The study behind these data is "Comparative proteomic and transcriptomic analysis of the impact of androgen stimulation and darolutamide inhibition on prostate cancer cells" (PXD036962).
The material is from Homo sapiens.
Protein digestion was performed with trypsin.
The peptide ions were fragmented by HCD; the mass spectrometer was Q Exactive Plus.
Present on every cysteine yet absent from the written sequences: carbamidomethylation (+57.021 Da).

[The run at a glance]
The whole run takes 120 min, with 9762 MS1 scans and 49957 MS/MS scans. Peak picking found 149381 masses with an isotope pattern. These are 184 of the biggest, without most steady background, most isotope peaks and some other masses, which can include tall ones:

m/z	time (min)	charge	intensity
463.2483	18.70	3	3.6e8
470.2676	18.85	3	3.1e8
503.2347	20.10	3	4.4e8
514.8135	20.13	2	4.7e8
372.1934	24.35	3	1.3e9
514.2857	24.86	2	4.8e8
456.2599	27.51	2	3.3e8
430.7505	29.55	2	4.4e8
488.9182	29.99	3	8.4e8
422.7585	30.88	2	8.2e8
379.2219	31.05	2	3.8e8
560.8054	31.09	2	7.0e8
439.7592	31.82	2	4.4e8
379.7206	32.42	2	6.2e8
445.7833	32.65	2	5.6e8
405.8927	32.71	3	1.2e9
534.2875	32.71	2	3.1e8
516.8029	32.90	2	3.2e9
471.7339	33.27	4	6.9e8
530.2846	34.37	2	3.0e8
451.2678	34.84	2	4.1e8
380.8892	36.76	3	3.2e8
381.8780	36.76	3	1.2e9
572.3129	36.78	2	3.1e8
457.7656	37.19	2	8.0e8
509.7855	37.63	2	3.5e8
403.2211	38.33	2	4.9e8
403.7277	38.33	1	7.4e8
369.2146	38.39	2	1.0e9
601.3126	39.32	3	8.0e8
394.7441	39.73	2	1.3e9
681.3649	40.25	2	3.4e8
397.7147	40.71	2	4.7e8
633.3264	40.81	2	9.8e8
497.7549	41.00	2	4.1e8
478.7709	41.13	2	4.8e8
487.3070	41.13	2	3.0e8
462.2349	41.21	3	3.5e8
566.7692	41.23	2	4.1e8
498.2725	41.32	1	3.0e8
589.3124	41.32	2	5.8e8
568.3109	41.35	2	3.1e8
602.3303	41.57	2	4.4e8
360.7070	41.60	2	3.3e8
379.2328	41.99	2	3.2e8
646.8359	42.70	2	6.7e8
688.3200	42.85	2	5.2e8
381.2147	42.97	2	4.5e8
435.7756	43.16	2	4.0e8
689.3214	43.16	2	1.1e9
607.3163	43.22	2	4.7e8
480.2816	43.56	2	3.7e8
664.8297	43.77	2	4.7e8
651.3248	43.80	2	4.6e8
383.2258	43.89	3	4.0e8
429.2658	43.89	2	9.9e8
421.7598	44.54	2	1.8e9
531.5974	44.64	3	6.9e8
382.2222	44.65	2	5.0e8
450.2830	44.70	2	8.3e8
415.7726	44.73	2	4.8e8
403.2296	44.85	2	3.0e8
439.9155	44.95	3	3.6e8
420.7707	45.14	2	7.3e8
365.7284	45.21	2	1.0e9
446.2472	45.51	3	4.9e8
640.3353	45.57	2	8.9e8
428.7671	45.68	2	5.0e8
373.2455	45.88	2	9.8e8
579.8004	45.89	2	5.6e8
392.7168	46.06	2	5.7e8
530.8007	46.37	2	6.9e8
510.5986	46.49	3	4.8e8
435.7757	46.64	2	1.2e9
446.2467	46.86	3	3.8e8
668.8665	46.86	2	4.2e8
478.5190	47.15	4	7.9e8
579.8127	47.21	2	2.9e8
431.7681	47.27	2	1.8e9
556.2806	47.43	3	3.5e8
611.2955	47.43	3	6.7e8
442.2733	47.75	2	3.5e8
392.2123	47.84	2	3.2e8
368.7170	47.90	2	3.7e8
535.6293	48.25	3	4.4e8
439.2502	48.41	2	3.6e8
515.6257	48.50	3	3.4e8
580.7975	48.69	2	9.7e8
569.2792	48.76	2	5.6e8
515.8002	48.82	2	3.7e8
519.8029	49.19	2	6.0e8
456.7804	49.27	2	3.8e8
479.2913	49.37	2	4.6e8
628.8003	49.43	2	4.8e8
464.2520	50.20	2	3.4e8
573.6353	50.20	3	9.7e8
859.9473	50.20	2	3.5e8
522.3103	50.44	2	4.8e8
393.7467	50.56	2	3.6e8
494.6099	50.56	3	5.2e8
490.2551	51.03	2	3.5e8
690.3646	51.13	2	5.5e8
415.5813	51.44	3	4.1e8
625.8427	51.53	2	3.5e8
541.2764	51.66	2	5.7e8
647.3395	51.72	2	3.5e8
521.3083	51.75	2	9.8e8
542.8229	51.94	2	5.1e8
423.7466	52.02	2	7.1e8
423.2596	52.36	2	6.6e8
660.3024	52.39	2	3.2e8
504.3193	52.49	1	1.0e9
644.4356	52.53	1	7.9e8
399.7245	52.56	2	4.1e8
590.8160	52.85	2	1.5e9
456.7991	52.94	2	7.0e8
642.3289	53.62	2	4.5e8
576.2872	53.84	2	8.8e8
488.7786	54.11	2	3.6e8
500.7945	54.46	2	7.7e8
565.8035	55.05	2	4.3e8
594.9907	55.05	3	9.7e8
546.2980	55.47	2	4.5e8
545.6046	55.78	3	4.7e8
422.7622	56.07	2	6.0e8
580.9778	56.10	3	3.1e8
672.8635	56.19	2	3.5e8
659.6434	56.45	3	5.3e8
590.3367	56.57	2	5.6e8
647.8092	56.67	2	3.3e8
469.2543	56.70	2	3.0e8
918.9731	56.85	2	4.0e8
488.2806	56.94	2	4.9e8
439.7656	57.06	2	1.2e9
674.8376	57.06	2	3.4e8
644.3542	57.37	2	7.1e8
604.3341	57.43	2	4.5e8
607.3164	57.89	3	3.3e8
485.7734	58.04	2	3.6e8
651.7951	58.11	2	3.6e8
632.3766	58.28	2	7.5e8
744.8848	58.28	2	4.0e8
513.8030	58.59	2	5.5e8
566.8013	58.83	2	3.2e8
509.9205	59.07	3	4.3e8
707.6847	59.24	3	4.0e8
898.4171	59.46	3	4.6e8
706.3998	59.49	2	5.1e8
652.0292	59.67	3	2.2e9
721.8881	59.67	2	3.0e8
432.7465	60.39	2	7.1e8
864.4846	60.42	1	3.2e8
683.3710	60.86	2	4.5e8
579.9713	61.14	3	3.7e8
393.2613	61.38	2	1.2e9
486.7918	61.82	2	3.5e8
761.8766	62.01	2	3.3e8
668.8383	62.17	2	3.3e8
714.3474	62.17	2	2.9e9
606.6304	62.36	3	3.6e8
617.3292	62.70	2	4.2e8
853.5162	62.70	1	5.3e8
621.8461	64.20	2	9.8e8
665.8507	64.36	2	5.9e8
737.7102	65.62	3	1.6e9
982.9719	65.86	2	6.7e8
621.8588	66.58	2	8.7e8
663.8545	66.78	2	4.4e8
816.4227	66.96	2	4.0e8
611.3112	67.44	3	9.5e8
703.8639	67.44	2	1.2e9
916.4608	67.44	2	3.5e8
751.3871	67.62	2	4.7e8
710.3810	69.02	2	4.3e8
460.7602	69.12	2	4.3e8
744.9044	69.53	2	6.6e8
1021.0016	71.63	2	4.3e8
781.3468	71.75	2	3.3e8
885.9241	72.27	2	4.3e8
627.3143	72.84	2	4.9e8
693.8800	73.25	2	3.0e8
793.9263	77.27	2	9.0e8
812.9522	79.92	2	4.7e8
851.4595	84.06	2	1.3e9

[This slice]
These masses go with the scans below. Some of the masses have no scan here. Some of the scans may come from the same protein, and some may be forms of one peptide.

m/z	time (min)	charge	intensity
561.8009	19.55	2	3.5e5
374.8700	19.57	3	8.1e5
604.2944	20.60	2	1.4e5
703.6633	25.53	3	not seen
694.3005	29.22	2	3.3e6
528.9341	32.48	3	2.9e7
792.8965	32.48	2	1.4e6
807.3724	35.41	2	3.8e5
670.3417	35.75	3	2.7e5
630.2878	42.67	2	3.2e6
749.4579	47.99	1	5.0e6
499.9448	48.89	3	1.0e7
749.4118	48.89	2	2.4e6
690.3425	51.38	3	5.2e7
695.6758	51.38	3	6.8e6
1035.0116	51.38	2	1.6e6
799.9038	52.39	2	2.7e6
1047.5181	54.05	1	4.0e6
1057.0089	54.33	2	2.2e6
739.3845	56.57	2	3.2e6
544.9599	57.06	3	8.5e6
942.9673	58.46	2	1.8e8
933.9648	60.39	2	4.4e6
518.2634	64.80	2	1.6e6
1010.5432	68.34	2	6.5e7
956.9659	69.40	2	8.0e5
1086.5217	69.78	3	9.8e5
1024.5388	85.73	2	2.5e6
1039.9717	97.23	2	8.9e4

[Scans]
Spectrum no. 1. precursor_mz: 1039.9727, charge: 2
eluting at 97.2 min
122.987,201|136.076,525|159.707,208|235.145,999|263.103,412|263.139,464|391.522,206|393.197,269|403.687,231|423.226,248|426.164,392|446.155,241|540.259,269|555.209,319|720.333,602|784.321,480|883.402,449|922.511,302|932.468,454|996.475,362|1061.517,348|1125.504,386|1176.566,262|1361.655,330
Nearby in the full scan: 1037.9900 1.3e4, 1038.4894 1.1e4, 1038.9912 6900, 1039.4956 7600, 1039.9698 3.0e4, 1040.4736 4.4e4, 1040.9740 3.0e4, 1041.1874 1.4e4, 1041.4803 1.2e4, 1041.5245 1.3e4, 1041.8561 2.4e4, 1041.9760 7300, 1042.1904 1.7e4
Top hit: VYFDETAQEIVDEFAM(ox)R (high)
Protein: Protein unc-13 homolog B (UNC13B, O14795)
Identified fragments: {"immonium Y": 136.08, "a(2)": 235.15, "internal FD": 263.10, "b(2)": 263.14, "y(3)": 393.20, "internal YFD": 426.16, "y(4)": 540.26, "internal YFDE": 555.21, "y(6)-CH4SO": 720.33, "y(6)": 784.32, "y(7)": 883.40, "y(8)": 996.48, "y(9)": 1125.50}

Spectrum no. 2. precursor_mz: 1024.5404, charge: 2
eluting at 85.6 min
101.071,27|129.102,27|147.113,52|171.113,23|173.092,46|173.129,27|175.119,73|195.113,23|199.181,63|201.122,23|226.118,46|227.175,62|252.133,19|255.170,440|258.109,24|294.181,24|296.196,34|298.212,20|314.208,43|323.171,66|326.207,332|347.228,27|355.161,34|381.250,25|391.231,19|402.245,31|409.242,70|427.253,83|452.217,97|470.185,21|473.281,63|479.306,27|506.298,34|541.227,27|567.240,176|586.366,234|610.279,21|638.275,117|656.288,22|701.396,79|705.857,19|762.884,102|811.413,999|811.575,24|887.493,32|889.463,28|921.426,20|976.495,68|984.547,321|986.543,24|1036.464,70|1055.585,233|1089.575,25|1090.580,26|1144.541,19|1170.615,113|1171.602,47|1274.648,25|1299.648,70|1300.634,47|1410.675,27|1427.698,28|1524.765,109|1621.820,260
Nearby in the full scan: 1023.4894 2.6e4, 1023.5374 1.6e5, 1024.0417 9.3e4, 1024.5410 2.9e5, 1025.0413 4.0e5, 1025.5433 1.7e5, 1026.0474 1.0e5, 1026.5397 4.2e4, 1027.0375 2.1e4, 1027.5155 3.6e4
Top hit: (fo)-ILATPPQEDAPSVDIANIR (high)
Protein: Transketolase (TKT, P29401)
Identified fragments: {"immonium Q": 101.07, "internal AT": 173.09, "y(1)": 175.12, "internal PP": 195.11, "internal PQ": 226.12, "a(2)": 227.18, "b(2)": 255.17, "internal QE": 258.11, "a(3)": 298.21, "internal PPQ": 323.17, "b(3)": 326.21, "internal PQE": 355.16, "y(3)": 402.25, "b(4)-H2O": 409.24, "b(4)": 427.25, "internal PPQE": 452.22, "internal PQED": 470.19, "y(4)": 473.28, "b(5)-H2O": 506.30, "internal PQEDA": 541.23, "internal PPQED": 567.24, "y(5)": 586.37, "internal PPQEDA": 638.28, "y(6)": 701.40, "y(14) 2+": 762.88, "y(15) 2+": 811.41, "y(8)": 887.49, "y(9)": 984.55, "y(10)": 1055.59, "b(11)-NH3": 1144.54, "y(11)": 1170.62, "y(12)": 1299.65, "y(13)-NH3": 1410.68, "y(13)": 1427.70, "y(14)": 1524.77, "y(15)": 1621.82}

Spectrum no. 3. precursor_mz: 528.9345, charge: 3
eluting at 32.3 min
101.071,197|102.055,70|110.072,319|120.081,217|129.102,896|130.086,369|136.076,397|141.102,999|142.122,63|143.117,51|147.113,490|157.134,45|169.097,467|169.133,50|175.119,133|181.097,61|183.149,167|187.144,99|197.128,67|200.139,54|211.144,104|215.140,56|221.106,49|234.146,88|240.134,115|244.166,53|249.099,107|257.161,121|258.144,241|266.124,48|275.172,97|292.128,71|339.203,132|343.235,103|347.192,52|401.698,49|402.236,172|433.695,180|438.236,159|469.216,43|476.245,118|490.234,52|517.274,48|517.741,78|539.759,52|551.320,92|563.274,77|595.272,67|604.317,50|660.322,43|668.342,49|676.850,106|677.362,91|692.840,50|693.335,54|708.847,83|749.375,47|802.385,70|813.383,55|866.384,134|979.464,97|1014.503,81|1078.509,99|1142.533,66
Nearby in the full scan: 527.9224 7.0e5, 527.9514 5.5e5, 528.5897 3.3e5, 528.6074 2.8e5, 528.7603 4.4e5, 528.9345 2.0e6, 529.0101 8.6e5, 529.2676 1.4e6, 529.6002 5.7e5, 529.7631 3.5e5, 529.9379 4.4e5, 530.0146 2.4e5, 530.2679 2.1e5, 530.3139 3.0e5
Top hit: PAPLQHQM(ox)DIYQK (very high)
Protein: Transketolase (TKT, P29401)
Identified fragments: {"immonium Q": 101.07, "immonium H": 110.07, "y(1)-H2O": 129.10, "y(1)-NH3": 130.09, "immonium Y": 136.08, "a(2)": 141.10, "y(1)": 147.11, "b(2)": 169.10, "internal PL-CO": 183.15, "internal PL": 211.14, "y(2)-H2O": 257.16, "y(2)-NH3": 258.14, "internal QH": 266.12, "y(2)": 275.17, "internal YQ": 292.13, "internal PLQ": 339.20, "y(3)": 438.24, "b(9) 2+": 517.74, "y(8) 2+": 539.76, "y(4)": 551.32, "y(9)-NH3 2+": 595.27, "internal PLQHQ": 604.32, "y(10) 2+": 660.32, "y(11)-CH4SO 2+": 676.85, "y(11) 2+": 708.85, "y(6)": 813.38, "y(8)-CH4SO": 1014.50, "y(8)": 1078.51}

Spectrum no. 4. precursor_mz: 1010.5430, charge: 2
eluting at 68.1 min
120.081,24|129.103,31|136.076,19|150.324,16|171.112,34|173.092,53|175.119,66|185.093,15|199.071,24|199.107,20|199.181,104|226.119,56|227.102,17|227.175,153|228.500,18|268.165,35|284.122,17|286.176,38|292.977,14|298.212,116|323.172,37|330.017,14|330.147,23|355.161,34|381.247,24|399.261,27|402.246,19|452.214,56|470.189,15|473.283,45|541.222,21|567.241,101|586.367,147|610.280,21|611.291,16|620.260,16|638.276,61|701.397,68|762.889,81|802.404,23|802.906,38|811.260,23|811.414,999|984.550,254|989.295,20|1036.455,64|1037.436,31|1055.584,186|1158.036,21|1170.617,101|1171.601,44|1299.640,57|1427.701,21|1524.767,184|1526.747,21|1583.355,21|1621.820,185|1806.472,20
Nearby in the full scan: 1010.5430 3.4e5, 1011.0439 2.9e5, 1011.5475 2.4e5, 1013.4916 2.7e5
Against scan 2, the neutral mass is about 27.99 Da lighter. Recurring here: scan 2's y(9), y(10), y(11), y(13), y(14), y(14) 2+, y(15) and y(15) 2+. Shifted by that mass: that scan's b(2) to 227.18, b(3) to 298.21, b(4) to 399.26.
Top hit: ILATPPQEDAPSVDIANIR (very high)
Protein: Transketolase (TKT, P29401)
Identified fragments: {"internal TP-CO": 171.11, "internal AT": 173.09, "y(1)": 175.12, "internal PS": 185.09, "internal TP": 199.11, "a(2)": 199.18, "internal PQ": 226.12, "b(2)": 227.18, "internal LAT-H2O": 268.17, "internal DAP": 284.12, "internal LAT": 286.18, "b(3)": 298.21, "internal PPQ": 323.17, "internal PQE": 355.16, "b(4)-H2O": 381.25, "b(4)": 399.26, "y(3)": 402.25, "internal PPQE": 452.21, "internal PQED": 470.19, "y(4)": 473.28, "internal PQEDA": 541.22, "internal PPQED": 567.24, "y(5)": 586.37, "internal PPQEDA": 638.28, "y(6)": 701.40, "y(14) 2+": 762.89, "y(15)-H2O 2+": 802.40, "y(15)-NH3 2+": 802.91, "y(15) 2+": 811.41, "y(9)": 984.55, "y(10)": 1055.58, "y(11)": 1170.62, "y(13)": 1427.70, "y(14)": 1524.77, "y(15)": 1621.82}

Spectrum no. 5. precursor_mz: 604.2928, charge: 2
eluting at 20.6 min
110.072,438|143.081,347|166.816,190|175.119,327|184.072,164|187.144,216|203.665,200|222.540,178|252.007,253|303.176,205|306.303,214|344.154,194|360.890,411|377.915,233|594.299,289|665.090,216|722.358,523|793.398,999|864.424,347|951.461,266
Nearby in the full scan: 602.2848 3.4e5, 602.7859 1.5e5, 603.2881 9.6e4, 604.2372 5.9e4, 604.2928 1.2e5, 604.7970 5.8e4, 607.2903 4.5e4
Top hit: AANSAAQQYQR (very high)
Protein: Ras GTPase-activating-like protein IQGAP1 (IQGAP1, P46940)
Identified fragments: {"b(2)": 143.08, "y(1)": 175.12, "y(2)": 303.18, "b(4)": 344.15, "y(4)": 594.30, "y(5)": 722.36, "y(6)": 793.40, "y(7)": 864.42, "y(8)": 951.46}

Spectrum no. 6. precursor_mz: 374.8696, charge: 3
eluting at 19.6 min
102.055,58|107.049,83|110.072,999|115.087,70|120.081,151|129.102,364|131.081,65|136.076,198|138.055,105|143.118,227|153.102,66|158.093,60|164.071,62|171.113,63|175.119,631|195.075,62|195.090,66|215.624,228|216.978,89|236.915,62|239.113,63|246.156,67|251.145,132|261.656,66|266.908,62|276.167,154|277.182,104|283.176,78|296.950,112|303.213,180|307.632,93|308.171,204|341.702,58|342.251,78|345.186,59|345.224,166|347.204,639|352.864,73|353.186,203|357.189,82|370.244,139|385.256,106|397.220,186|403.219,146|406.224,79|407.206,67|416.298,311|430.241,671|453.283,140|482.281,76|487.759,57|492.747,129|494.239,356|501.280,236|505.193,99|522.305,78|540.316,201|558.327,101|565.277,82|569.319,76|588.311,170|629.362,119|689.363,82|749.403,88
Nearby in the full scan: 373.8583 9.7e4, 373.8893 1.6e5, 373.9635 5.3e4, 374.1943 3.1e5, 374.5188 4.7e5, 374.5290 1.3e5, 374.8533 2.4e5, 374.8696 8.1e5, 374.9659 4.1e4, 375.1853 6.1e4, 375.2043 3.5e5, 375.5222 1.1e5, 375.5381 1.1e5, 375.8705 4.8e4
Top hit: KAGITSAM(ox)ATR (very high)
Protein: Protein unc-13 homolog B (UNC13B, O14795)
Identified fragments: {"b(3)-H2O 2+": 120.08, "y(1)-NH3": 158.09, "y(1)": 175.12, "y(4)-NH3 2+": 239.11, "y(2)": 276.17, "a(4)": 342.25, "y(3)": 347.20, "b(4)": 370.24, "y(4)-CH4SO": 430.24, "b(5)-H2O": 453.28, "y(4)": 494.24, "y(5)-CH4SO": 501.28, "b(6)-H2O": 540.32, "b(6)": 558.33, "y(5)": 565.28, "y(6)-CH4SO": 588.31, "b(7)": 629.36}

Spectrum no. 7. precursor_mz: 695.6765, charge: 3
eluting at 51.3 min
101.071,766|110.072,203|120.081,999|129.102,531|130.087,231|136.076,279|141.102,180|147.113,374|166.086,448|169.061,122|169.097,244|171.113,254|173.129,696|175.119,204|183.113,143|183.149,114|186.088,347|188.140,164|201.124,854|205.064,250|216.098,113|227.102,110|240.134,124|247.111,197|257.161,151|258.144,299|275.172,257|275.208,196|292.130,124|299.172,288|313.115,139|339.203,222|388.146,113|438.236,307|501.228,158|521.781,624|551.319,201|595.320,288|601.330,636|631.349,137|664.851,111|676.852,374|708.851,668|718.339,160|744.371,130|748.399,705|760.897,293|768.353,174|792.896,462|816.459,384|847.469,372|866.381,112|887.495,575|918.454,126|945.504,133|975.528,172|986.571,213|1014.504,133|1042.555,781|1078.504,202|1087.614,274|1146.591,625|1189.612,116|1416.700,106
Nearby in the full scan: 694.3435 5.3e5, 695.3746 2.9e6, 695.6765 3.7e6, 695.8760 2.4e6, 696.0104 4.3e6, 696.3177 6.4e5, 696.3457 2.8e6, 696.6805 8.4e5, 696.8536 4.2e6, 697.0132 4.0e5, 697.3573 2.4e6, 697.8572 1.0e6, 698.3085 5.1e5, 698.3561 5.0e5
Against scan 3, this peptide measures about 500.23 Da heavier. The peaks in common include scan 3's y(1), y(2), y(3), y(4), y(8) and y(11) 2+.
Top hit: LGQSDPAPLQHQM(ox)DIYQK (very high)
Protein: Transketolase (TKT, P29401)
Identified fragments: {"immonium Q": 101.07, "immonium H": 110.07, "y(1)-H2O": 129.10, "y(1)-NH3": 130.09, "immonium Y": 136.08, "y(1)": 147.11, "b(2)": 171.11, "y(2)-H2O": 257.16, "y(2)-NH3": 258.14, "y(2)": 275.17, "b(3)": 299.17, "internal PLQ": 339.20, "internal GQSD": 388.15, "y(3)": 438.24, "b(5)": 501.23, "y(4)": 551.32, "y(11)-CH4SO 2+": 676.85, "y(11) 2+": 708.85, "y(12) 2+": 744.37, "y(13)-CH4SO 2+": 760.90, "y(13) 2+": 792.90, "y(8)-CH4SO": 1014.50, "y(8)": 1078.50, "y(11)": 1416.70}

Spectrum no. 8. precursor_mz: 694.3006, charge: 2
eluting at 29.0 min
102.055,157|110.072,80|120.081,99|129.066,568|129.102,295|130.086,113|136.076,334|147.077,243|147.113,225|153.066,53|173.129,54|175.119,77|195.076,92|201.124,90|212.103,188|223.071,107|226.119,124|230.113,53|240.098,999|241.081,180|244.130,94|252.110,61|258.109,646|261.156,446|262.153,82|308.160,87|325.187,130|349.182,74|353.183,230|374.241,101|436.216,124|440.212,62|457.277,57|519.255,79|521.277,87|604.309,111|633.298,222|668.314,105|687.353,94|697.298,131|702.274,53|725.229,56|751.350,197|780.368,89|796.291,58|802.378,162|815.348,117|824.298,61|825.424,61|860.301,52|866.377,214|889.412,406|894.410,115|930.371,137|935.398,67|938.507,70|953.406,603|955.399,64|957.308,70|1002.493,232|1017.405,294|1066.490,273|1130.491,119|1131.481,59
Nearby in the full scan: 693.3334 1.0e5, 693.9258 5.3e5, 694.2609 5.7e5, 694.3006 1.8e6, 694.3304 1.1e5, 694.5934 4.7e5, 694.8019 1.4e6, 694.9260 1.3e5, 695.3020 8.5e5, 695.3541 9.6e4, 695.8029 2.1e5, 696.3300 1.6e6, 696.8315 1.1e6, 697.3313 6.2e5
Top hit: EQLSDM(ox)MM(diox)INK (low); else EQLSDM(ox)M(diox)MINK (low); else EQLSDMM(diox)M(ox)INK (very low)
Protein: Ras GTPase-activating-like protein IQGAP1 (IQGAP1, P46940)
Identified fragments for the first candidate: {"a(1)": 102.06, "y(1)-H2O": 129.10, "y(1)-NH3": 130.09, "y(1)": 147.11, "a(2)": 230.11, "b(2)-H2O": 240.10, "b(2)-NH3": 241.08, "y(2)-NH3": 244.13, "b(2)": 258.11, "y(2)": 261.16, "b(3)-H2O": 353.18, "y(3)": 374.24, "b(4)-H2O": 440.21, "y(5)": 668.31, "b(6)-H2O": 702.27, "y(6)-CH4SO": 751.35, "y(6)": 815.35, "y(7)-CH4SO": 866.38, "y(7)": 930.37, "y(8)-CH4SO": 953.41, "y(8)": 1017.41, "y(9)-CH4SO": 1066.49, "y(9)": 1130.49}

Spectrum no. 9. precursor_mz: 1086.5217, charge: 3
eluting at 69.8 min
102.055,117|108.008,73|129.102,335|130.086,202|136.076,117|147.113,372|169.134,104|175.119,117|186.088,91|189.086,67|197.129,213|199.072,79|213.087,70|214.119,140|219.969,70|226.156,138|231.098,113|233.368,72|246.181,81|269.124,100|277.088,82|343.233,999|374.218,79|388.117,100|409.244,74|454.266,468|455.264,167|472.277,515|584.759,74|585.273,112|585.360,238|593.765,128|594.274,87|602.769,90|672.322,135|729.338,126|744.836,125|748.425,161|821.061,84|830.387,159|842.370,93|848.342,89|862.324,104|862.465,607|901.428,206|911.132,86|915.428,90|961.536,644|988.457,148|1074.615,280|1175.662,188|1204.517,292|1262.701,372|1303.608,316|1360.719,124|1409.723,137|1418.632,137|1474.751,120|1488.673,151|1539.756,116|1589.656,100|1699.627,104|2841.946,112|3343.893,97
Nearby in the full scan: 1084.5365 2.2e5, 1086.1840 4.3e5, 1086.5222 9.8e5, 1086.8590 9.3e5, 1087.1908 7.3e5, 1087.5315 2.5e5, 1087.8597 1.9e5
Top hit: KPTTDEGTASSEVNATEEM(ox)STLVNYIEPVK as its M+1 isotope (very high)
Protein: 1-phosphatidylinositol 4,5-bisphosphate phosphodiesterase beta-3 (PLCB3, Q01970)
Identified fragments: {"immonium E": 102.06, "y(1)-H2O": 129.10, "y(1)-NH3": 130.09, "immonium Y": 136.08, "y(1)": 147.11, "internal PV-CO": 169.13, "internal NA": 186.09, "internal ST": 189.09, "internal PV": 197.13, "internal TE-H2O": 213.09, "internal VN": 214.12, "b(2)": 226.16, "internal TE": 231.10, "y(2)": 246.18, "y(3)": 343.23, "y(4)-H2O": 454.27, "y(4)": 472.28, "y(5)": 585.36, "b(12)-H2O 2+": 593.77, "b(12) 2+": 602.77, "b(6)": 672.32, "b(7)": 729.34, "b(15) 2+": 744.84, "y(6)": 748.43, "b(8)": 830.39, "y(7)": 862.47, "b(9)": 901.43, "y(8)": 961.54, "b(10)": 988.46, "y(9)": 1074.62, "y(10)": 1175.66, "b(12)": 1204.52, "y(11)": 1262.70, "b(13)": 1303.61, "y(12)": 1409.72, "b(15)": 1488.67}

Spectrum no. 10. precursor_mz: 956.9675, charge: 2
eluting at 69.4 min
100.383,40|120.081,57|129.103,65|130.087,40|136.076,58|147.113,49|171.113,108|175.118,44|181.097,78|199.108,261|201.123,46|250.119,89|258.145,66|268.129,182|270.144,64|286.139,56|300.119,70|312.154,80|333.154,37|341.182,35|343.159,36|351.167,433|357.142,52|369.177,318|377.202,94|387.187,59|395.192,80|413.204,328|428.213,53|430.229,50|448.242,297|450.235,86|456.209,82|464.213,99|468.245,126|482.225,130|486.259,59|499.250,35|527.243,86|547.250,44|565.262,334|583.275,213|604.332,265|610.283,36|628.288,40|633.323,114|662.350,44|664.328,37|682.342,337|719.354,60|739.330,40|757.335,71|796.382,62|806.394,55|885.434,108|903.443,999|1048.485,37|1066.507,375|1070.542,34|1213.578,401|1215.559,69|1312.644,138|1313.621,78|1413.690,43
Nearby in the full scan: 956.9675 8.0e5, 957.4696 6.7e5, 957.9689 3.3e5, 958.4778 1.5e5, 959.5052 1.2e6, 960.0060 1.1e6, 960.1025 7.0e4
Top hit: (fo)-SVPTSTVFYPSDGVATEK (moderate); else S(fo)VPTSTVFYPSDGVATEK (very low)
Protein: Transketolase (TKT, P29401)
Identified fragments for the first candidate: {"immonium F": 120.08, "y(1)-H2O": 129.10, "y(1)-NH3": 130.09, "immonium Y": 136.08, "y(1)": 147.11, "internal VA": 171.11, "internal PT-H2O": 181.10, "internal PT": 199.11, "internal TV": 201.12, "y(2)-H2O": 258.15, "internal PTS-H2O": 268.13, "internal PTS": 286.14, "internal PSD": 300.12, "b(3)": 312.15, "internal DGVA": 343.16, "internal PSDG": 357.14, "y(3)": 377.20, "internal PTST": 387.19, "b(4)-H2O": 395.19, "b(4)": 413.20, "y(4)-H2O": 430.23, "y(4)": 448.24, "internal PSDGV": 456.21, "b(5)-H2O": 482.23, "internal PTSTV": 486.26, "internal PSDGVA": 527.24, "b(6)-H2O": 583.28, "y(6)": 604.33, "internal PTSTVF": 633.32, "b(7)-H2O": 682.34, "y(7)": 719.35, "y(8)": 806.39, "y(9)-H2O": 885.43, "y(9)": 903.44, "y(10)": 1066.51, "y(11)": 1213.58, "y(12)": 1312.64, "y(13)": 1413.69}

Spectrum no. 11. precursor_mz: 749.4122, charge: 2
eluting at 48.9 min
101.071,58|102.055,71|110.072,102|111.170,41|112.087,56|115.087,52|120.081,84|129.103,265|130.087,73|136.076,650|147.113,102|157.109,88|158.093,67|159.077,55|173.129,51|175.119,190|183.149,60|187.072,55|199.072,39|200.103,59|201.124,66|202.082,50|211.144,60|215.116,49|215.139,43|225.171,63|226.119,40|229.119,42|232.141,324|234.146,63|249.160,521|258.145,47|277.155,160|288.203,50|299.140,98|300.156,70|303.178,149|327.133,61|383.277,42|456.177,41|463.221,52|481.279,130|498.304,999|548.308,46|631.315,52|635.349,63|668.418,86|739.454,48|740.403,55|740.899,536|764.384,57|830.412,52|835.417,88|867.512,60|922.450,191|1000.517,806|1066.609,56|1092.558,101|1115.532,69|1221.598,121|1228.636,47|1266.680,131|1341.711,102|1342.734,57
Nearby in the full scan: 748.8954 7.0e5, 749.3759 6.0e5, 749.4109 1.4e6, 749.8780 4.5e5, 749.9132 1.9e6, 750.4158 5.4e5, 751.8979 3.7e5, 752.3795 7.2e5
Top hit: RLLDGLAQAQAEGR (very high)
Protein: 1-phosphatidylinositol 4,5-bisphosphate phosphodiesterase beta-3 (PLCB3, Q01970)
Identified fragments: {"immonium Q": 101.07, "immonium E": 102.06, "immonium R-NH3": 112.09, "y(1)-H2O": 157.11, "y(1)-NH3": 158.09, "internal EG-CO": 159.08, "y(1)": 175.12, "internal EG": 187.07, "internal AQ": 200.10, "internal LD-CO": 201.12, "y(2)-NH3": 215.12, "internal LD": 229.12, "y(2)": 232.14, "b(3)": 383.28, "b(4)-NH3": 481.28, "b(4)": 498.30, "y(6)": 631.32, "b(6)": 668.42, "b(7)": 739.45, "prec-H2O 2+": 740.40, "prec-NH3 2+": 740.90, "y(8)": 830.41, "b(8)": 867.51, "y(10)": 1000.52, "b(10)": 1066.61, "y(11)": 1115.53, "y(12)": 1228.64, "b(12)": 1266.68, "y(13)": 1341.71}

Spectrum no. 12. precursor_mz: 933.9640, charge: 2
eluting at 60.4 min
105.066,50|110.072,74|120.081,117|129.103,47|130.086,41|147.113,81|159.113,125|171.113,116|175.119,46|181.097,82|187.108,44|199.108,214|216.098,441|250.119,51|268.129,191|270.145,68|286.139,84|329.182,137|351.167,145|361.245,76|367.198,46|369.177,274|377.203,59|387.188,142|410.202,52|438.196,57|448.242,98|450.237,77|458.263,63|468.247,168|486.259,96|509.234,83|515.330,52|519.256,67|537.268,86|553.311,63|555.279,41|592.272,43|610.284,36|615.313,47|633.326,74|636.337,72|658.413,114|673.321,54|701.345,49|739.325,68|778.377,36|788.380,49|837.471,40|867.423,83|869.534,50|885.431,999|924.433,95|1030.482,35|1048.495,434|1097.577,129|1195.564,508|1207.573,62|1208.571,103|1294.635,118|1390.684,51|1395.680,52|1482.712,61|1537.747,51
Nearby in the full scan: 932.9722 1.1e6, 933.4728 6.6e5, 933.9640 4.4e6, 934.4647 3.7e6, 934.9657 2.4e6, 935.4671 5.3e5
Top hit: no reliable match

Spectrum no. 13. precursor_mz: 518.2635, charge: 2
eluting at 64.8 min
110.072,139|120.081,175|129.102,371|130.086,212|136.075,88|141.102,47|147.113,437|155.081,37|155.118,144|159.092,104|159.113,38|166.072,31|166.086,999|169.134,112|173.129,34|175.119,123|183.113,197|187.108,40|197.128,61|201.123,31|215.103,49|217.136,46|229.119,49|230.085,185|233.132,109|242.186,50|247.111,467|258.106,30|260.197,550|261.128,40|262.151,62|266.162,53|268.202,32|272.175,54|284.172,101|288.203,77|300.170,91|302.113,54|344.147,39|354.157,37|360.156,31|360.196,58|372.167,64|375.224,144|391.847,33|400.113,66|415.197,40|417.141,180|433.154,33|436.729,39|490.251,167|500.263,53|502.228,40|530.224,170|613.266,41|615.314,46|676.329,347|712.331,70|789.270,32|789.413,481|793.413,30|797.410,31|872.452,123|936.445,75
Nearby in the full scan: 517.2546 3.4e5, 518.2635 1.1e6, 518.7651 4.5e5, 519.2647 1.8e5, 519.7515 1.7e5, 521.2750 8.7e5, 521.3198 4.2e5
Top hit: VM(ox)IWDDLK (very high)
Protein: WD repeat domain phosphoinositide-interacting protein 3 (WDR45B, Q5MNZ6)
Identified fragments: {"y(1)-H2O": 129.10, "y(1)-NH3": 130.09, "y(1)": 147.11, "immonium W": 159.09, "b(2)-CH4SO": 183.11, "y(2)-H2O": 242.19, "b(2)": 247.11, "y(2)": 260.20, "internal DDL": 344.15, "b(3)": 360.20, "y(3)": 375.22, "internal IWD": 415.20, "internal WDD": 417.14, "y(4)": 490.25, "internal IWDD": 530.22, "y(5)": 676.33, "b(6)-CH4SO": 712.33, "y(6)": 789.41, "y(7)-CH4SO": 872.45, "y(7)": 936.45}

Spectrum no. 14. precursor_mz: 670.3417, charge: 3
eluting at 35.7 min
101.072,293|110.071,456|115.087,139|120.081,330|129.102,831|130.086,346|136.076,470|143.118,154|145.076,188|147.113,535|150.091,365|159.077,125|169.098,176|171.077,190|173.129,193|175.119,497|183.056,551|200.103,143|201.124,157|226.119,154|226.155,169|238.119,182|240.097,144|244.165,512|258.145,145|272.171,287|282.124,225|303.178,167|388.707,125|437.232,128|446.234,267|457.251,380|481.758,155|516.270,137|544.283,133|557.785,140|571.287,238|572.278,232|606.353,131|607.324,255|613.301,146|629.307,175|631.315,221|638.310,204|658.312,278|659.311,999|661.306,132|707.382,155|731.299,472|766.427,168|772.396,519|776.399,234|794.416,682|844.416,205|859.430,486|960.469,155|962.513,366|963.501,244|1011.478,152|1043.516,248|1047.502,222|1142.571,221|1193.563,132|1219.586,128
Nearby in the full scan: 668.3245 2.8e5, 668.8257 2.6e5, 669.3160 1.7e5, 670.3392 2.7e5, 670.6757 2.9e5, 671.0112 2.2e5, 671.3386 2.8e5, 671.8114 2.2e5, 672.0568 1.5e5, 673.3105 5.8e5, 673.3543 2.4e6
Top hit: RPPGPTTSPASTSLSS(fo)PGQR (low); else RPPGPTTSPASTSLS(fo)SPGQR (low)
Protein: 1-phosphatidylinositol 4,5-bisphosphate phosphodiesterase beta-3 (PLCB3, Q01970)
Identified fragments for the first candidate: {"immonium Q": 101.07, "y(1)": 175.12, "y(2)": 303.18, "b(8)-H2O 2+": 388.71, "b(9)-H2O 2+": 437.23, "b(9) 2+": 446.23, "y(4)": 457.25, "b(10) 2+": 481.76, "b(11)-H2O 2+": 516.27, "y(5)": 572.28, "y(6)": 659.31, "b(7)": 707.38, "y(7)": 772.40, "b(8)-H2O": 776.40, "b(8)": 794.42, "y(8)": 859.43, "y(9)": 960.47, "b(10)": 962.51, "y(10)": 1047.50}

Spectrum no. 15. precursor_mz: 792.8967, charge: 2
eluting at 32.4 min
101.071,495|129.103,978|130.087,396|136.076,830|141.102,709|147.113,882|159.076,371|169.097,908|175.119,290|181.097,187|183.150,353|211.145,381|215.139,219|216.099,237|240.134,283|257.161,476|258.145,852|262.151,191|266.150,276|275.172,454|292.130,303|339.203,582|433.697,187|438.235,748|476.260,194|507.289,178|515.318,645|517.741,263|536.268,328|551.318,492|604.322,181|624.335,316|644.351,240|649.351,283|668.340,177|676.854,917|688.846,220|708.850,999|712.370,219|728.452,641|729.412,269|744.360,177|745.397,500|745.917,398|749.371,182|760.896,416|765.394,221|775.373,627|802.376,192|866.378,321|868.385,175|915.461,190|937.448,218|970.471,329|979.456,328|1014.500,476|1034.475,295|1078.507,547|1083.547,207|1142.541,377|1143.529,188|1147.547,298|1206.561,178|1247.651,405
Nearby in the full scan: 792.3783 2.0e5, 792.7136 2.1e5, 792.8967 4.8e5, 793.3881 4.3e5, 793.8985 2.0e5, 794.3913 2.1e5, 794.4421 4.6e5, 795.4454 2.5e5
Same neutral mass as scan 3, at another charge and at about the same time. Shared peaks include that scan's b(2), b(9) 2+, y(1), y(2), y(3), y(4), y(8) and y(11) 2+.
Top hit: PAPLQHQM(ox)DIYQK (very high)
Protein: Transketolase (TKT, P29401)
Identified fragments: {"immonium Q": 101.07, "y(1)-H2O": 129.10, "y(1)-NH3": 130.09, "immonium Y": 136.08, "a(2)": 141.10, "y(1)": 147.11, "b(2)": 169.10, "y(2)-H2O": 257.16, "y(2)-NH3": 258.15, "b(3)": 266.15, "y(2)": 275.17, "internal PLQ": 339.20, "y(3)": 438.24, "internal PLQH": 476.26, "b(5)": 507.29, "b(9) 2+": 517.74, "y(4)": 551.32, "internal PLQHQ": 604.32, "b(6)": 644.35, "y(11)-CH4SO 2+": 676.85, "y(11) 2+": 708.85, "prec-CH4SO 2+": 760.90, "b(9)-CH4SO": 970.47, "y(8)-CH4SO": 1014.50, "b(9)": 1034.48, "y(8)": 1078.51, "b(10)": 1147.55, "y(9)": 1206.56}

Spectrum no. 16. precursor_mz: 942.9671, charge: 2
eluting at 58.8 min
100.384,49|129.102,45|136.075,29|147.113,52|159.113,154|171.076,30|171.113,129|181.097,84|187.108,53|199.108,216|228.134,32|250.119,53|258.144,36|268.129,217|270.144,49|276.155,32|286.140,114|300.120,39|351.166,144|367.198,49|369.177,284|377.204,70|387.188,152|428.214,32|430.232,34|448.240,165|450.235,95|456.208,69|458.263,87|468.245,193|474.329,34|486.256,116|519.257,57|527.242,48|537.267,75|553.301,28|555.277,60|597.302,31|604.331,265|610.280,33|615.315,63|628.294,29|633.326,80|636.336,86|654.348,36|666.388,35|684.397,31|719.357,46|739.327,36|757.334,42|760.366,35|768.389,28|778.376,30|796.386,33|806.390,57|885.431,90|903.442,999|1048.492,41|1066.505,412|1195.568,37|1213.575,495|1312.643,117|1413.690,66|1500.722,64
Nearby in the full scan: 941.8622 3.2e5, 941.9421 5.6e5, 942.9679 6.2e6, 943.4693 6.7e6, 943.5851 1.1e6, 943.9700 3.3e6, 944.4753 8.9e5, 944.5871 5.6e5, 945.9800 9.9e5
Top hit: SVPTSTVFYPSDGVATEK (very high)
Protein: Transketolase (TKT, P29401)
Identified fragments: {"y(1)-H2O": 129.10, "immonium Y": 136.08, "y(1)": 147.11, "a(2)": 159.11, "internal VA": 171.11, "internal PT-H2O": 181.10, "b(2)": 187.11, "internal PT": 199.11, "internal GVA": 228.13, "y(2)-H2O": 258.14, "internal PTS-H2O": 268.13, "y(2)": 276.16, "internal PTS": 286.14, "internal PSD": 300.12, "b(4)-H2O": 367.20, "y(3)": 377.20, "internal PTST": 387.19, "y(4)-H2O": 430.23, "y(4)": 448.24, "internal PSDGV": 456.21, "internal PTSTV": 486.26, "b(6)-H2O": 555.28, "y(6)": 604.33, "internal PTSTVF": 633.33, "b(7)-H2O": 654.35, "y(7)": 719.36, "y(8)": 806.39, "y(9)-H2O": 885.43, "y(9)": 903.44, "y(10)-H2O": 1048.49, "y(10)": 1066.51, "y(11)-H2O": 1195.57, "y(11)": 1213.58, "y(12)": 1312.64, "y(13)": 1413.69, "y(14)": 1500.72}

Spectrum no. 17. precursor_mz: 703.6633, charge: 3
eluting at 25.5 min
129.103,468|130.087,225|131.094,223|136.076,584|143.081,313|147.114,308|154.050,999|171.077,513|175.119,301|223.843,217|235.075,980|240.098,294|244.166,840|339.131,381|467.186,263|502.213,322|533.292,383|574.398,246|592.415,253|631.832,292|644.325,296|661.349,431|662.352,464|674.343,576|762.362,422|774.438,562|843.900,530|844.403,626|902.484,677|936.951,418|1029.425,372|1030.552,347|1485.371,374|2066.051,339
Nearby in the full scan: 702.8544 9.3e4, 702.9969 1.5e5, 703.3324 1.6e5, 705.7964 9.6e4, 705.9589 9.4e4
Top hit: SM(ox)SVYCTPTRPHPTGQGSK as its M+2 isotope (high)
Protein: Sarcoplasmic/endoplasmic reticulum calcium ATPase 3 (ATP2A3, Q93084)
Identified fragments: {"y(1)-H2O": 129.10, "y(1)-NH3": 130.09, "immonium Y": 136.08, "y(1)": 147.11, "b(2)-CH4SO": 171.08, "b(2)": 235.08, "y(12) 2+": 631.83, "y(7)": 674.34, "y(14) 2+": 762.36, "y(15) 2+": 843.90, "y(15) 2+ isotope": 844.40, "y(17) 2+": 936.95}

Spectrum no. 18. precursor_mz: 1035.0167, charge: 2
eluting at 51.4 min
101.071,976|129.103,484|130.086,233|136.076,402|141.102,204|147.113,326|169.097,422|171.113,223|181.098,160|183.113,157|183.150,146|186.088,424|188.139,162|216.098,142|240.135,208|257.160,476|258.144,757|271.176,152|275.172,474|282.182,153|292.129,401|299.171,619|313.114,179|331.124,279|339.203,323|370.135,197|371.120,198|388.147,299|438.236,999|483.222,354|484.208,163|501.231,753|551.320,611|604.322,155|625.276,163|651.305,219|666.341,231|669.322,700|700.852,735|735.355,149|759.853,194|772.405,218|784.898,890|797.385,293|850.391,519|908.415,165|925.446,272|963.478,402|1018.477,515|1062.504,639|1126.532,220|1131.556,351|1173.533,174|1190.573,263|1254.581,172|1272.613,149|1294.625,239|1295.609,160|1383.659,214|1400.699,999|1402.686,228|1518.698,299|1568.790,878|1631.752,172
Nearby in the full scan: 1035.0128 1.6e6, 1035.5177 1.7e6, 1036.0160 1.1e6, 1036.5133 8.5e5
Relative to scan 7, the neutral mass is about 15.99 Da lighter. Recurring here: scan 7's b(2), b(3), b(5), y(1), y(2), y(3) and y(4). Shifted by that mass, divided by the ion's charge: scan 7's y(8) to 1062.50, y(11) to 1400.70, y(11) 2+ to 700.85, y(13) 2+ to 784.90.
Top hit: LGQSDPAPLQHQMDIYQK (very high)
Protein: Transketolase (TKT, P29401)
Identified fragments: {"immonium Q": 101.07, "y(1)-H2O": 129.10, "y(1)-NH3": 130.09, "immonium Y": 136.08, "internal PA-CO": 141.10, "y(1)": 147.11, "internal PA": 169.10, "b(2)": 171.11, "internal GQ": 186.09, "internal QS": 216.10, "y(2)-H2O": 257.16, "y(2)-NH3": 258.14, "a(3)": 271.18, "y(2)": 275.17, "internal APL": 282.18, "internal YQ": 292.13, "b(3)": 299.17, "internal QSD-H2O": 313.11, "internal QSD": 331.12, "internal PLQ": 339.20, "internal GQSD": 388.15, "y(3)": 438.24, "b(5)-H2O": 483.22, "b(5)-NH3": 484.21, "b(5)": 501.23, "y(4)": 551.32, "internal PLQHQ": 604.32, "b(7)-H2O": 651.31, "y(5)": 666.34, "b(7)": 669.32, "y(11) 2+": 700.85, "b(14) 2+": 759.85, "y(13) 2+": 784.90, "y(6)": 797.39, "y(7)-NH3": 908.42, "y(7)": 925.45, "y(8)": 1062.50, "y(9)-NH3": 1173.53, "y(9)": 1190.57, "y(11)": 1400.70, "b(14)": 1518.70, "y(13)": 1568.79}

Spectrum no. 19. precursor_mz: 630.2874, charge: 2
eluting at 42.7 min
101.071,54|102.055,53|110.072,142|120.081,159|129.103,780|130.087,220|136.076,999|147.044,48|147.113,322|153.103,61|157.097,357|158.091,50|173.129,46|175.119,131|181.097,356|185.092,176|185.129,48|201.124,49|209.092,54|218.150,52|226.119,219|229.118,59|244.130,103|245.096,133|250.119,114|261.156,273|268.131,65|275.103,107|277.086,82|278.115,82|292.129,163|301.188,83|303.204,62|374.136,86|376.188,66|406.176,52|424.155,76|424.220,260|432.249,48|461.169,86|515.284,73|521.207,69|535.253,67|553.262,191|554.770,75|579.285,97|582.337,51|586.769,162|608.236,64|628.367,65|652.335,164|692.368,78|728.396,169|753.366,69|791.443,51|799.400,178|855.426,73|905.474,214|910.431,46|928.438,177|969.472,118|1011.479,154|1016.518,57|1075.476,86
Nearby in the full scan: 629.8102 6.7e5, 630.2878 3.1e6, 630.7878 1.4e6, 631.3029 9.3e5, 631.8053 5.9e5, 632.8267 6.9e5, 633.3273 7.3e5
Top hit: SPM(ox)EFVEYNK (very high)
Protein: 1-phosphatidylinositol 4,5-bisphosphate phosphodiesterase beta-3 (PLCB3, Q01970)
Identified fragments: {"immonium E": 102.06, "immonium F": 120.08, "y(1)-H2O": 129.10, "y(1)-NH3": 130.09, "immonium Y": 136.08, "y(1)": 147.11, "a(2)": 157.10, "b(2)": 185.09, "internal VE-CO": 201.12, "internal VE": 229.12, "y(2)-NH3": 244.13, "internal PM(ox)": 245.10, "internal YN-CO": 250.12, "y(2)": 261.16, "b(3)-CH4SO": 268.13, "internal M(ox)E": 277.09, "internal YN": 278.12, "internal PM(ox)E": 374.14, "internal EFV": 376.19, "internal M(ox)EF": 424.16, "y(3)": 424.22, "b(4)": 461.17, "internal PM(ox)EF": 521.21, "y(4)-H2O": 535.25, "y(4)": 553.26, "y(9)-CH4SO 2+": 554.77, "y(9) 2+": 586.77, "b(5)": 608.24, "y(5)": 652.34, "y(6)": 799.40, "y(7)-H2O": 910.43, "y(7)": 928.44, "y(8)-CH4SO": 1011.48, "y(8)": 1075.48}
Likely interfering peptide: YQNYIM(ox)EGVK [z=2] - b(2) 292.13, y(3) 303.20, b(3) 406.18, y(4) 432.25, y(5) 579.29, y(6) 692.37, y(7) 855.43, y(8) 969.47

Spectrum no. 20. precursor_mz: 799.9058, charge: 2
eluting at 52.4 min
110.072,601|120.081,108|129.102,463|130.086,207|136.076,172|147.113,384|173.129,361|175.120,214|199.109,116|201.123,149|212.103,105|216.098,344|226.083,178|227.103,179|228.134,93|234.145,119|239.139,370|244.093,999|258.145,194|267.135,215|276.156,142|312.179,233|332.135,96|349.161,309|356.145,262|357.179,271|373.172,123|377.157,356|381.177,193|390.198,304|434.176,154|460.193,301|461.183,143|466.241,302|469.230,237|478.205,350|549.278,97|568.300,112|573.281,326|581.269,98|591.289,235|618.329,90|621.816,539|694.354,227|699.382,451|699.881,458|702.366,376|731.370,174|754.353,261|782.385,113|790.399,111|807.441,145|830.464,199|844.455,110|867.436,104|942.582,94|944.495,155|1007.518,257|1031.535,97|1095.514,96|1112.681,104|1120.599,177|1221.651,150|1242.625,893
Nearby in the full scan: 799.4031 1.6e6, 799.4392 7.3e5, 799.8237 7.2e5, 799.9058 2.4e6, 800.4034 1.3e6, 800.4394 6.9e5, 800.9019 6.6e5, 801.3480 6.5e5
Top hit: NEIPNSHILDQYR (very high)
Protein: Cystathionine beta-synthase (CBS, P35520)
Identified fragments: {"immonium H": 110.07, "immonium Y": 136.08, "y(1)": 175.12, "a(2)": 216.10, "b(2)-H2O": 226.08, "b(2)": 244.09, "b(3)": 357.18, "y(3)": 466.24, "internal PNSHI": 549.28, "y(4)": 581.27, "y(10) 2+": 621.82, "y(5)": 694.35, "y(6)": 807.44, "y(7)": 944.50, "y(8)": 1031.54, "y(10)": 1242.63}

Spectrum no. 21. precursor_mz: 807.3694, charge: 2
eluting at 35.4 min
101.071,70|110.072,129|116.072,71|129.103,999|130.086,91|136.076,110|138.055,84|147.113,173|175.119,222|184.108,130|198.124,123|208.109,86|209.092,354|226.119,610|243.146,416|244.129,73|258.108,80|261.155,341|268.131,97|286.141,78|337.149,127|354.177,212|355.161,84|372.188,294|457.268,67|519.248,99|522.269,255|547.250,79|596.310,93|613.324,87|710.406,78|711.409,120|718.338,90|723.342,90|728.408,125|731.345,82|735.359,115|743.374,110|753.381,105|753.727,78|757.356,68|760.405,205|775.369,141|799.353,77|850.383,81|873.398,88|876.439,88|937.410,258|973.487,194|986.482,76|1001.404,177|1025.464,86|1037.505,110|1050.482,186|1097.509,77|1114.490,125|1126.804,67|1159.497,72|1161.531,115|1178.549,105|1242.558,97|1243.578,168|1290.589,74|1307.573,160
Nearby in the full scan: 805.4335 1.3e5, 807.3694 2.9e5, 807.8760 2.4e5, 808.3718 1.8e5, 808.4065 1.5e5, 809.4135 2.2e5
Top hit: NKEQLSDM(ox)M(ox)MINK (very low); else NKEQLSDM(ox)MM(ox)INK (very low); else NKEQLSDMM(ox)M(ox)INK (very low)
Protein: Ras GTPase-activating-like protein IQGAP1 (IQGAP1, P46940)
Identified fragments for the first candidate: {"immonium Q": 101.07, "y(1)-H2O": 129.10, "y(1)-NH3": 130.09, "y(1)": 147.11, "b(2)-NH3": 226.12, "b(2)": 243.15, "y(2)-NH3": 244.13, "y(2)": 261.16, "b(3)-H2O": 354.18, "b(3)-NH3": 355.16, "b(3)": 372.19, "b(5)-NH3": 596.31, "b(5)": 613.32, "prec-CH4SO 2+": 775.37, "y(6)": 799.35, "y(7)-CH4SO": 850.38, "y(8)-CH4SO": 937.41, "y(8)": 1001.40, "y(9)": 1114.49, "y(10)-CH4SO": 1178.55, "y(10)": 1242.56}

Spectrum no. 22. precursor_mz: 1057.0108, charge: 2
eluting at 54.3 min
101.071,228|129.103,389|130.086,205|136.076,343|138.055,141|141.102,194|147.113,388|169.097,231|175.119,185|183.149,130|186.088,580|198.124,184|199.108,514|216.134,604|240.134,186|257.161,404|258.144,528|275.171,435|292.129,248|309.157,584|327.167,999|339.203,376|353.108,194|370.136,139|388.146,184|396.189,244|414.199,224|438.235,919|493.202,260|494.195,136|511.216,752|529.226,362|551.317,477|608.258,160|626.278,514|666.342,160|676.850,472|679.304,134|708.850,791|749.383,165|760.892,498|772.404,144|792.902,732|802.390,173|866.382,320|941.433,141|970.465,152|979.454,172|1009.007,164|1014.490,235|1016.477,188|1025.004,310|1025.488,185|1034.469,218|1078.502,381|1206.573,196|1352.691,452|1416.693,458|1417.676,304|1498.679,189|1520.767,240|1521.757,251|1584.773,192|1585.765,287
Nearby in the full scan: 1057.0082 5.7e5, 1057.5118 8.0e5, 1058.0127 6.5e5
Compared with scan 7, this peptide measures about 28.00 Da heavier. Recurring here: that scan's y(1), y(2), y(3), y(4), y(8), y(11), y(11) 2+ and y(13) 2+. Shifted by that mass: that scan's b(2) to 199.11, b(3) to 327.17, b(5) to 529.23.
Top hit: (fo)-LGQSDPAPLQHQM(ox)DIYQK (high)
Protein: Transketolase (TKT, P29401)
Identified fragments: {"immonium Q": 101.07, "y(1)-H2O": 129.10, "y(1)-NH3": 130.09, "immonium Y": 136.08, "internal PA-CO": 141.10, "y(1)": 147.11, "internal PA": 169.10, "internal GQ": 186.09, "b(2)": 199.11, "y(2)-H2O": 257.16, "y(2)-NH3": 258.14, "y(2)": 275.17, "internal YQ": 292.13, "b(3)-H2O": 309.16, "b(3)": 327.17, "internal PLQ": 339.20, "internal GQSD": 388.15, "b(4)-H2O": 396.19, "b(4)": 414.20, "y(3)": 438.24, "b(5)-H2O": 511.22, "b(5)": 529.23, "y(4)": 551.32, "b(6)": 626.28, "y(5)": 666.34, "y(11)-CH4SO 2+": 676.85, "b(7)-H2O": 679.30, "y(11) 2+": 708.85, "y(6)-CH4SO": 749.38, "y(13)-CH4SO 2+": 760.89, "y(13) 2+": 792.90, "y(7)": 941.43, "prec-CH4SO 2+": 1025.00, "y(8)": 1078.50, "y(11)-CH4SO": 1352.69, "y(11)": 1416.69, "y(13)": 1584.77, "y(13) isotope": 1585.77}

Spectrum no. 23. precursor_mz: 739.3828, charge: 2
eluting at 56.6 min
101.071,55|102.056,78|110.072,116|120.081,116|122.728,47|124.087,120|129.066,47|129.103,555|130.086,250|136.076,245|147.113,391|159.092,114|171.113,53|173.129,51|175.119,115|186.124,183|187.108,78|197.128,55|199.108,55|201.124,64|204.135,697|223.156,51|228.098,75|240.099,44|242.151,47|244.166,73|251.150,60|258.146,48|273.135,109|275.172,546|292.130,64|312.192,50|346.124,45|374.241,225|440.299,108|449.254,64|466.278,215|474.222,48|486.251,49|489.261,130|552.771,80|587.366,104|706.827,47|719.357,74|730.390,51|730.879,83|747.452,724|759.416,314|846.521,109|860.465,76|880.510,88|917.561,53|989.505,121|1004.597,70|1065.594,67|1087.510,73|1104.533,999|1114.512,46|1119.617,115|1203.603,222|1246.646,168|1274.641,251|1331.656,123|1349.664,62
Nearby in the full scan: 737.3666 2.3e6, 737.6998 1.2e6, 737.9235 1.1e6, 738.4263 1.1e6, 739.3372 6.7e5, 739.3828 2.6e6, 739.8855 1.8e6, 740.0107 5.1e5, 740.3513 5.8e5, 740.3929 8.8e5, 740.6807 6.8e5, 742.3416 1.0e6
Top hit: RLGIFGDTEDVAGK (high)
Protein: Sarcoplasmic/endoplasmic reticulum calcium ATPase 3 (ATP2A3, Q93084)
Identified fragments: {"internal AG-CO": 101.07, "immonium E": 102.06, "immonium F": 120.08, "internal AG": 129.07, "y(1)-H2O": 129.10, "y(1)-NH3": 130.09, "y(1)": 147.11, "internal LG": 171.11, "y(2)-H2O": 186.12, "y(2)-NH3": 187.11, "y(2)": 204.14, "y(3)-NH3": 258.15, "y(3)": 275.17, "internal DTE": 346.12, "y(4)": 374.24, "b(4)": 440.30, "b(9)-H2O 2+": 486.25, "b(10) 2+": 552.77, "b(5)": 587.37, "y(7)": 719.36, "prec-NH3 2+": 730.88, "b(7)": 759.42, "b(8)": 860.47, "b(9)": 989.51, "b(10)-NH3": 1087.51, "b(10)": 1104.53, "b(11)": 1203.60, "a(12)": 1246.65, "b(12)": 1274.64, "b(13)": 1331.66}

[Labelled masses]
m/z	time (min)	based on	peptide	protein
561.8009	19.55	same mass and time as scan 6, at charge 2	KAGITSAM(ox)ATR	UNC13B
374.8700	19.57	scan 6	KAGITSAM(ox)ATR	UNC13B
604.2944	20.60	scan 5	AANSAAQQYQR	IQGAP1
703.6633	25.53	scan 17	SM(ox)SVYCTPTRPHPTGQGSK as its M+2 isotope	ATP2A3
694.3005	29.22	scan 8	EQLSDM(ox)MM(diox)INK (site uncertain)	IQGAP1
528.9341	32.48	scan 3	PAPLQHQM(ox)DIYQK	TKT
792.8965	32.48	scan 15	PAPLQHQM(ox)DIYQK	TKT
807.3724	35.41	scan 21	NKEQLSDM(ox)M(ox)MINK (site uncertain)	IQGAP1
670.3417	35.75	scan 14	RPPGPTTSPASTSLSS(fo)PGQR (site uncertain)	PLCB3
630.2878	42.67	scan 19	SPM(ox)EFVEYNK	PLCB3
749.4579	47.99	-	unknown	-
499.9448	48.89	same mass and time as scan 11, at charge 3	RLLDGLAQAQAEGR	PLCB3
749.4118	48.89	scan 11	RLLDGLAQAQAEGR	PLCB3
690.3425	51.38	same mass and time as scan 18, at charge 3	LGQSDPAPLQHQMDIYQK	TKT
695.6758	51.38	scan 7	LGQSDPAPLQHQM(ox)DIYQK	TKT
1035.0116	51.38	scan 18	LGQSDPAPLQHQMDIYQK	TKT
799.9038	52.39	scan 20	NEIPNSHILDQYR	CBS
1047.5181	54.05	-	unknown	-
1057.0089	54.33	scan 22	(fo)-LGQSDPAPLQHQM(ox)DIYQK	TKT
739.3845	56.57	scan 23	RLGIFGDTEDVAGK	ATP2A3
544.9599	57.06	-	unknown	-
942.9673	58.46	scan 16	SVPTSTVFYPSDGVATEK	TKT
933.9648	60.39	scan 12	unknown	-
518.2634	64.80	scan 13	VM(ox)IWDDLK	WDR45B
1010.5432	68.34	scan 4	ILATPPQEDAPSVDIANIR	TKT
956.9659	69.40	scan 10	(fo)-SVPTSTVFYPSDGVATEK (site uncertain)	TKT
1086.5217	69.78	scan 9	KPTTDEGTASSEVNATEEM(ox)STLVNYIEPVK as its M+1 isotope	PLCB3
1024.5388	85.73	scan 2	(fo)-ILATPPQEDAPSVDIANIR	TKT
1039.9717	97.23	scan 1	VYFDETAQEIVDEFAM(ox)R	UNC13B

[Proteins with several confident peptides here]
- Scans 1 and 6: 2 peptides of Protein unc-13 homolog B (UNC13B, O14795). These scans cover residues 438-448 and 776-792 of its 1591 residues.
- Scans 2, 3, 4, 7, 10, 15, 16, 18 and 22: 4 peptides of Transketolase (TKT, P29401). These scans cover residues 187-204, 284-302 and 439-456 of its 623 residues.
- Scans 5, 8 and 21: 3 peptides of Ras GTPase-activating-like protein IQGAP1 (IQGAP1, P46940). These scans cover residues 377-387 and 941-953 of its 1657 residues.
- Scans 9, 11, 14 and 19: 4 peptides of 1-phosphatidylinositol 4,5-bisphosphate phosphodiesterase beta-3 (PLCB3, Q01970). These scans cover residues 572-601, 632-641, 919-938 and 991-1004 of its 1234 residues.
- Scans 17 and 23: 2 peptides of Sarcoplasmic/endoplasmic reticulum calcium ATPase 3 (ATP2A3, Q93084). These scans cover residues 493-511 and 638-651 of its 999 residues.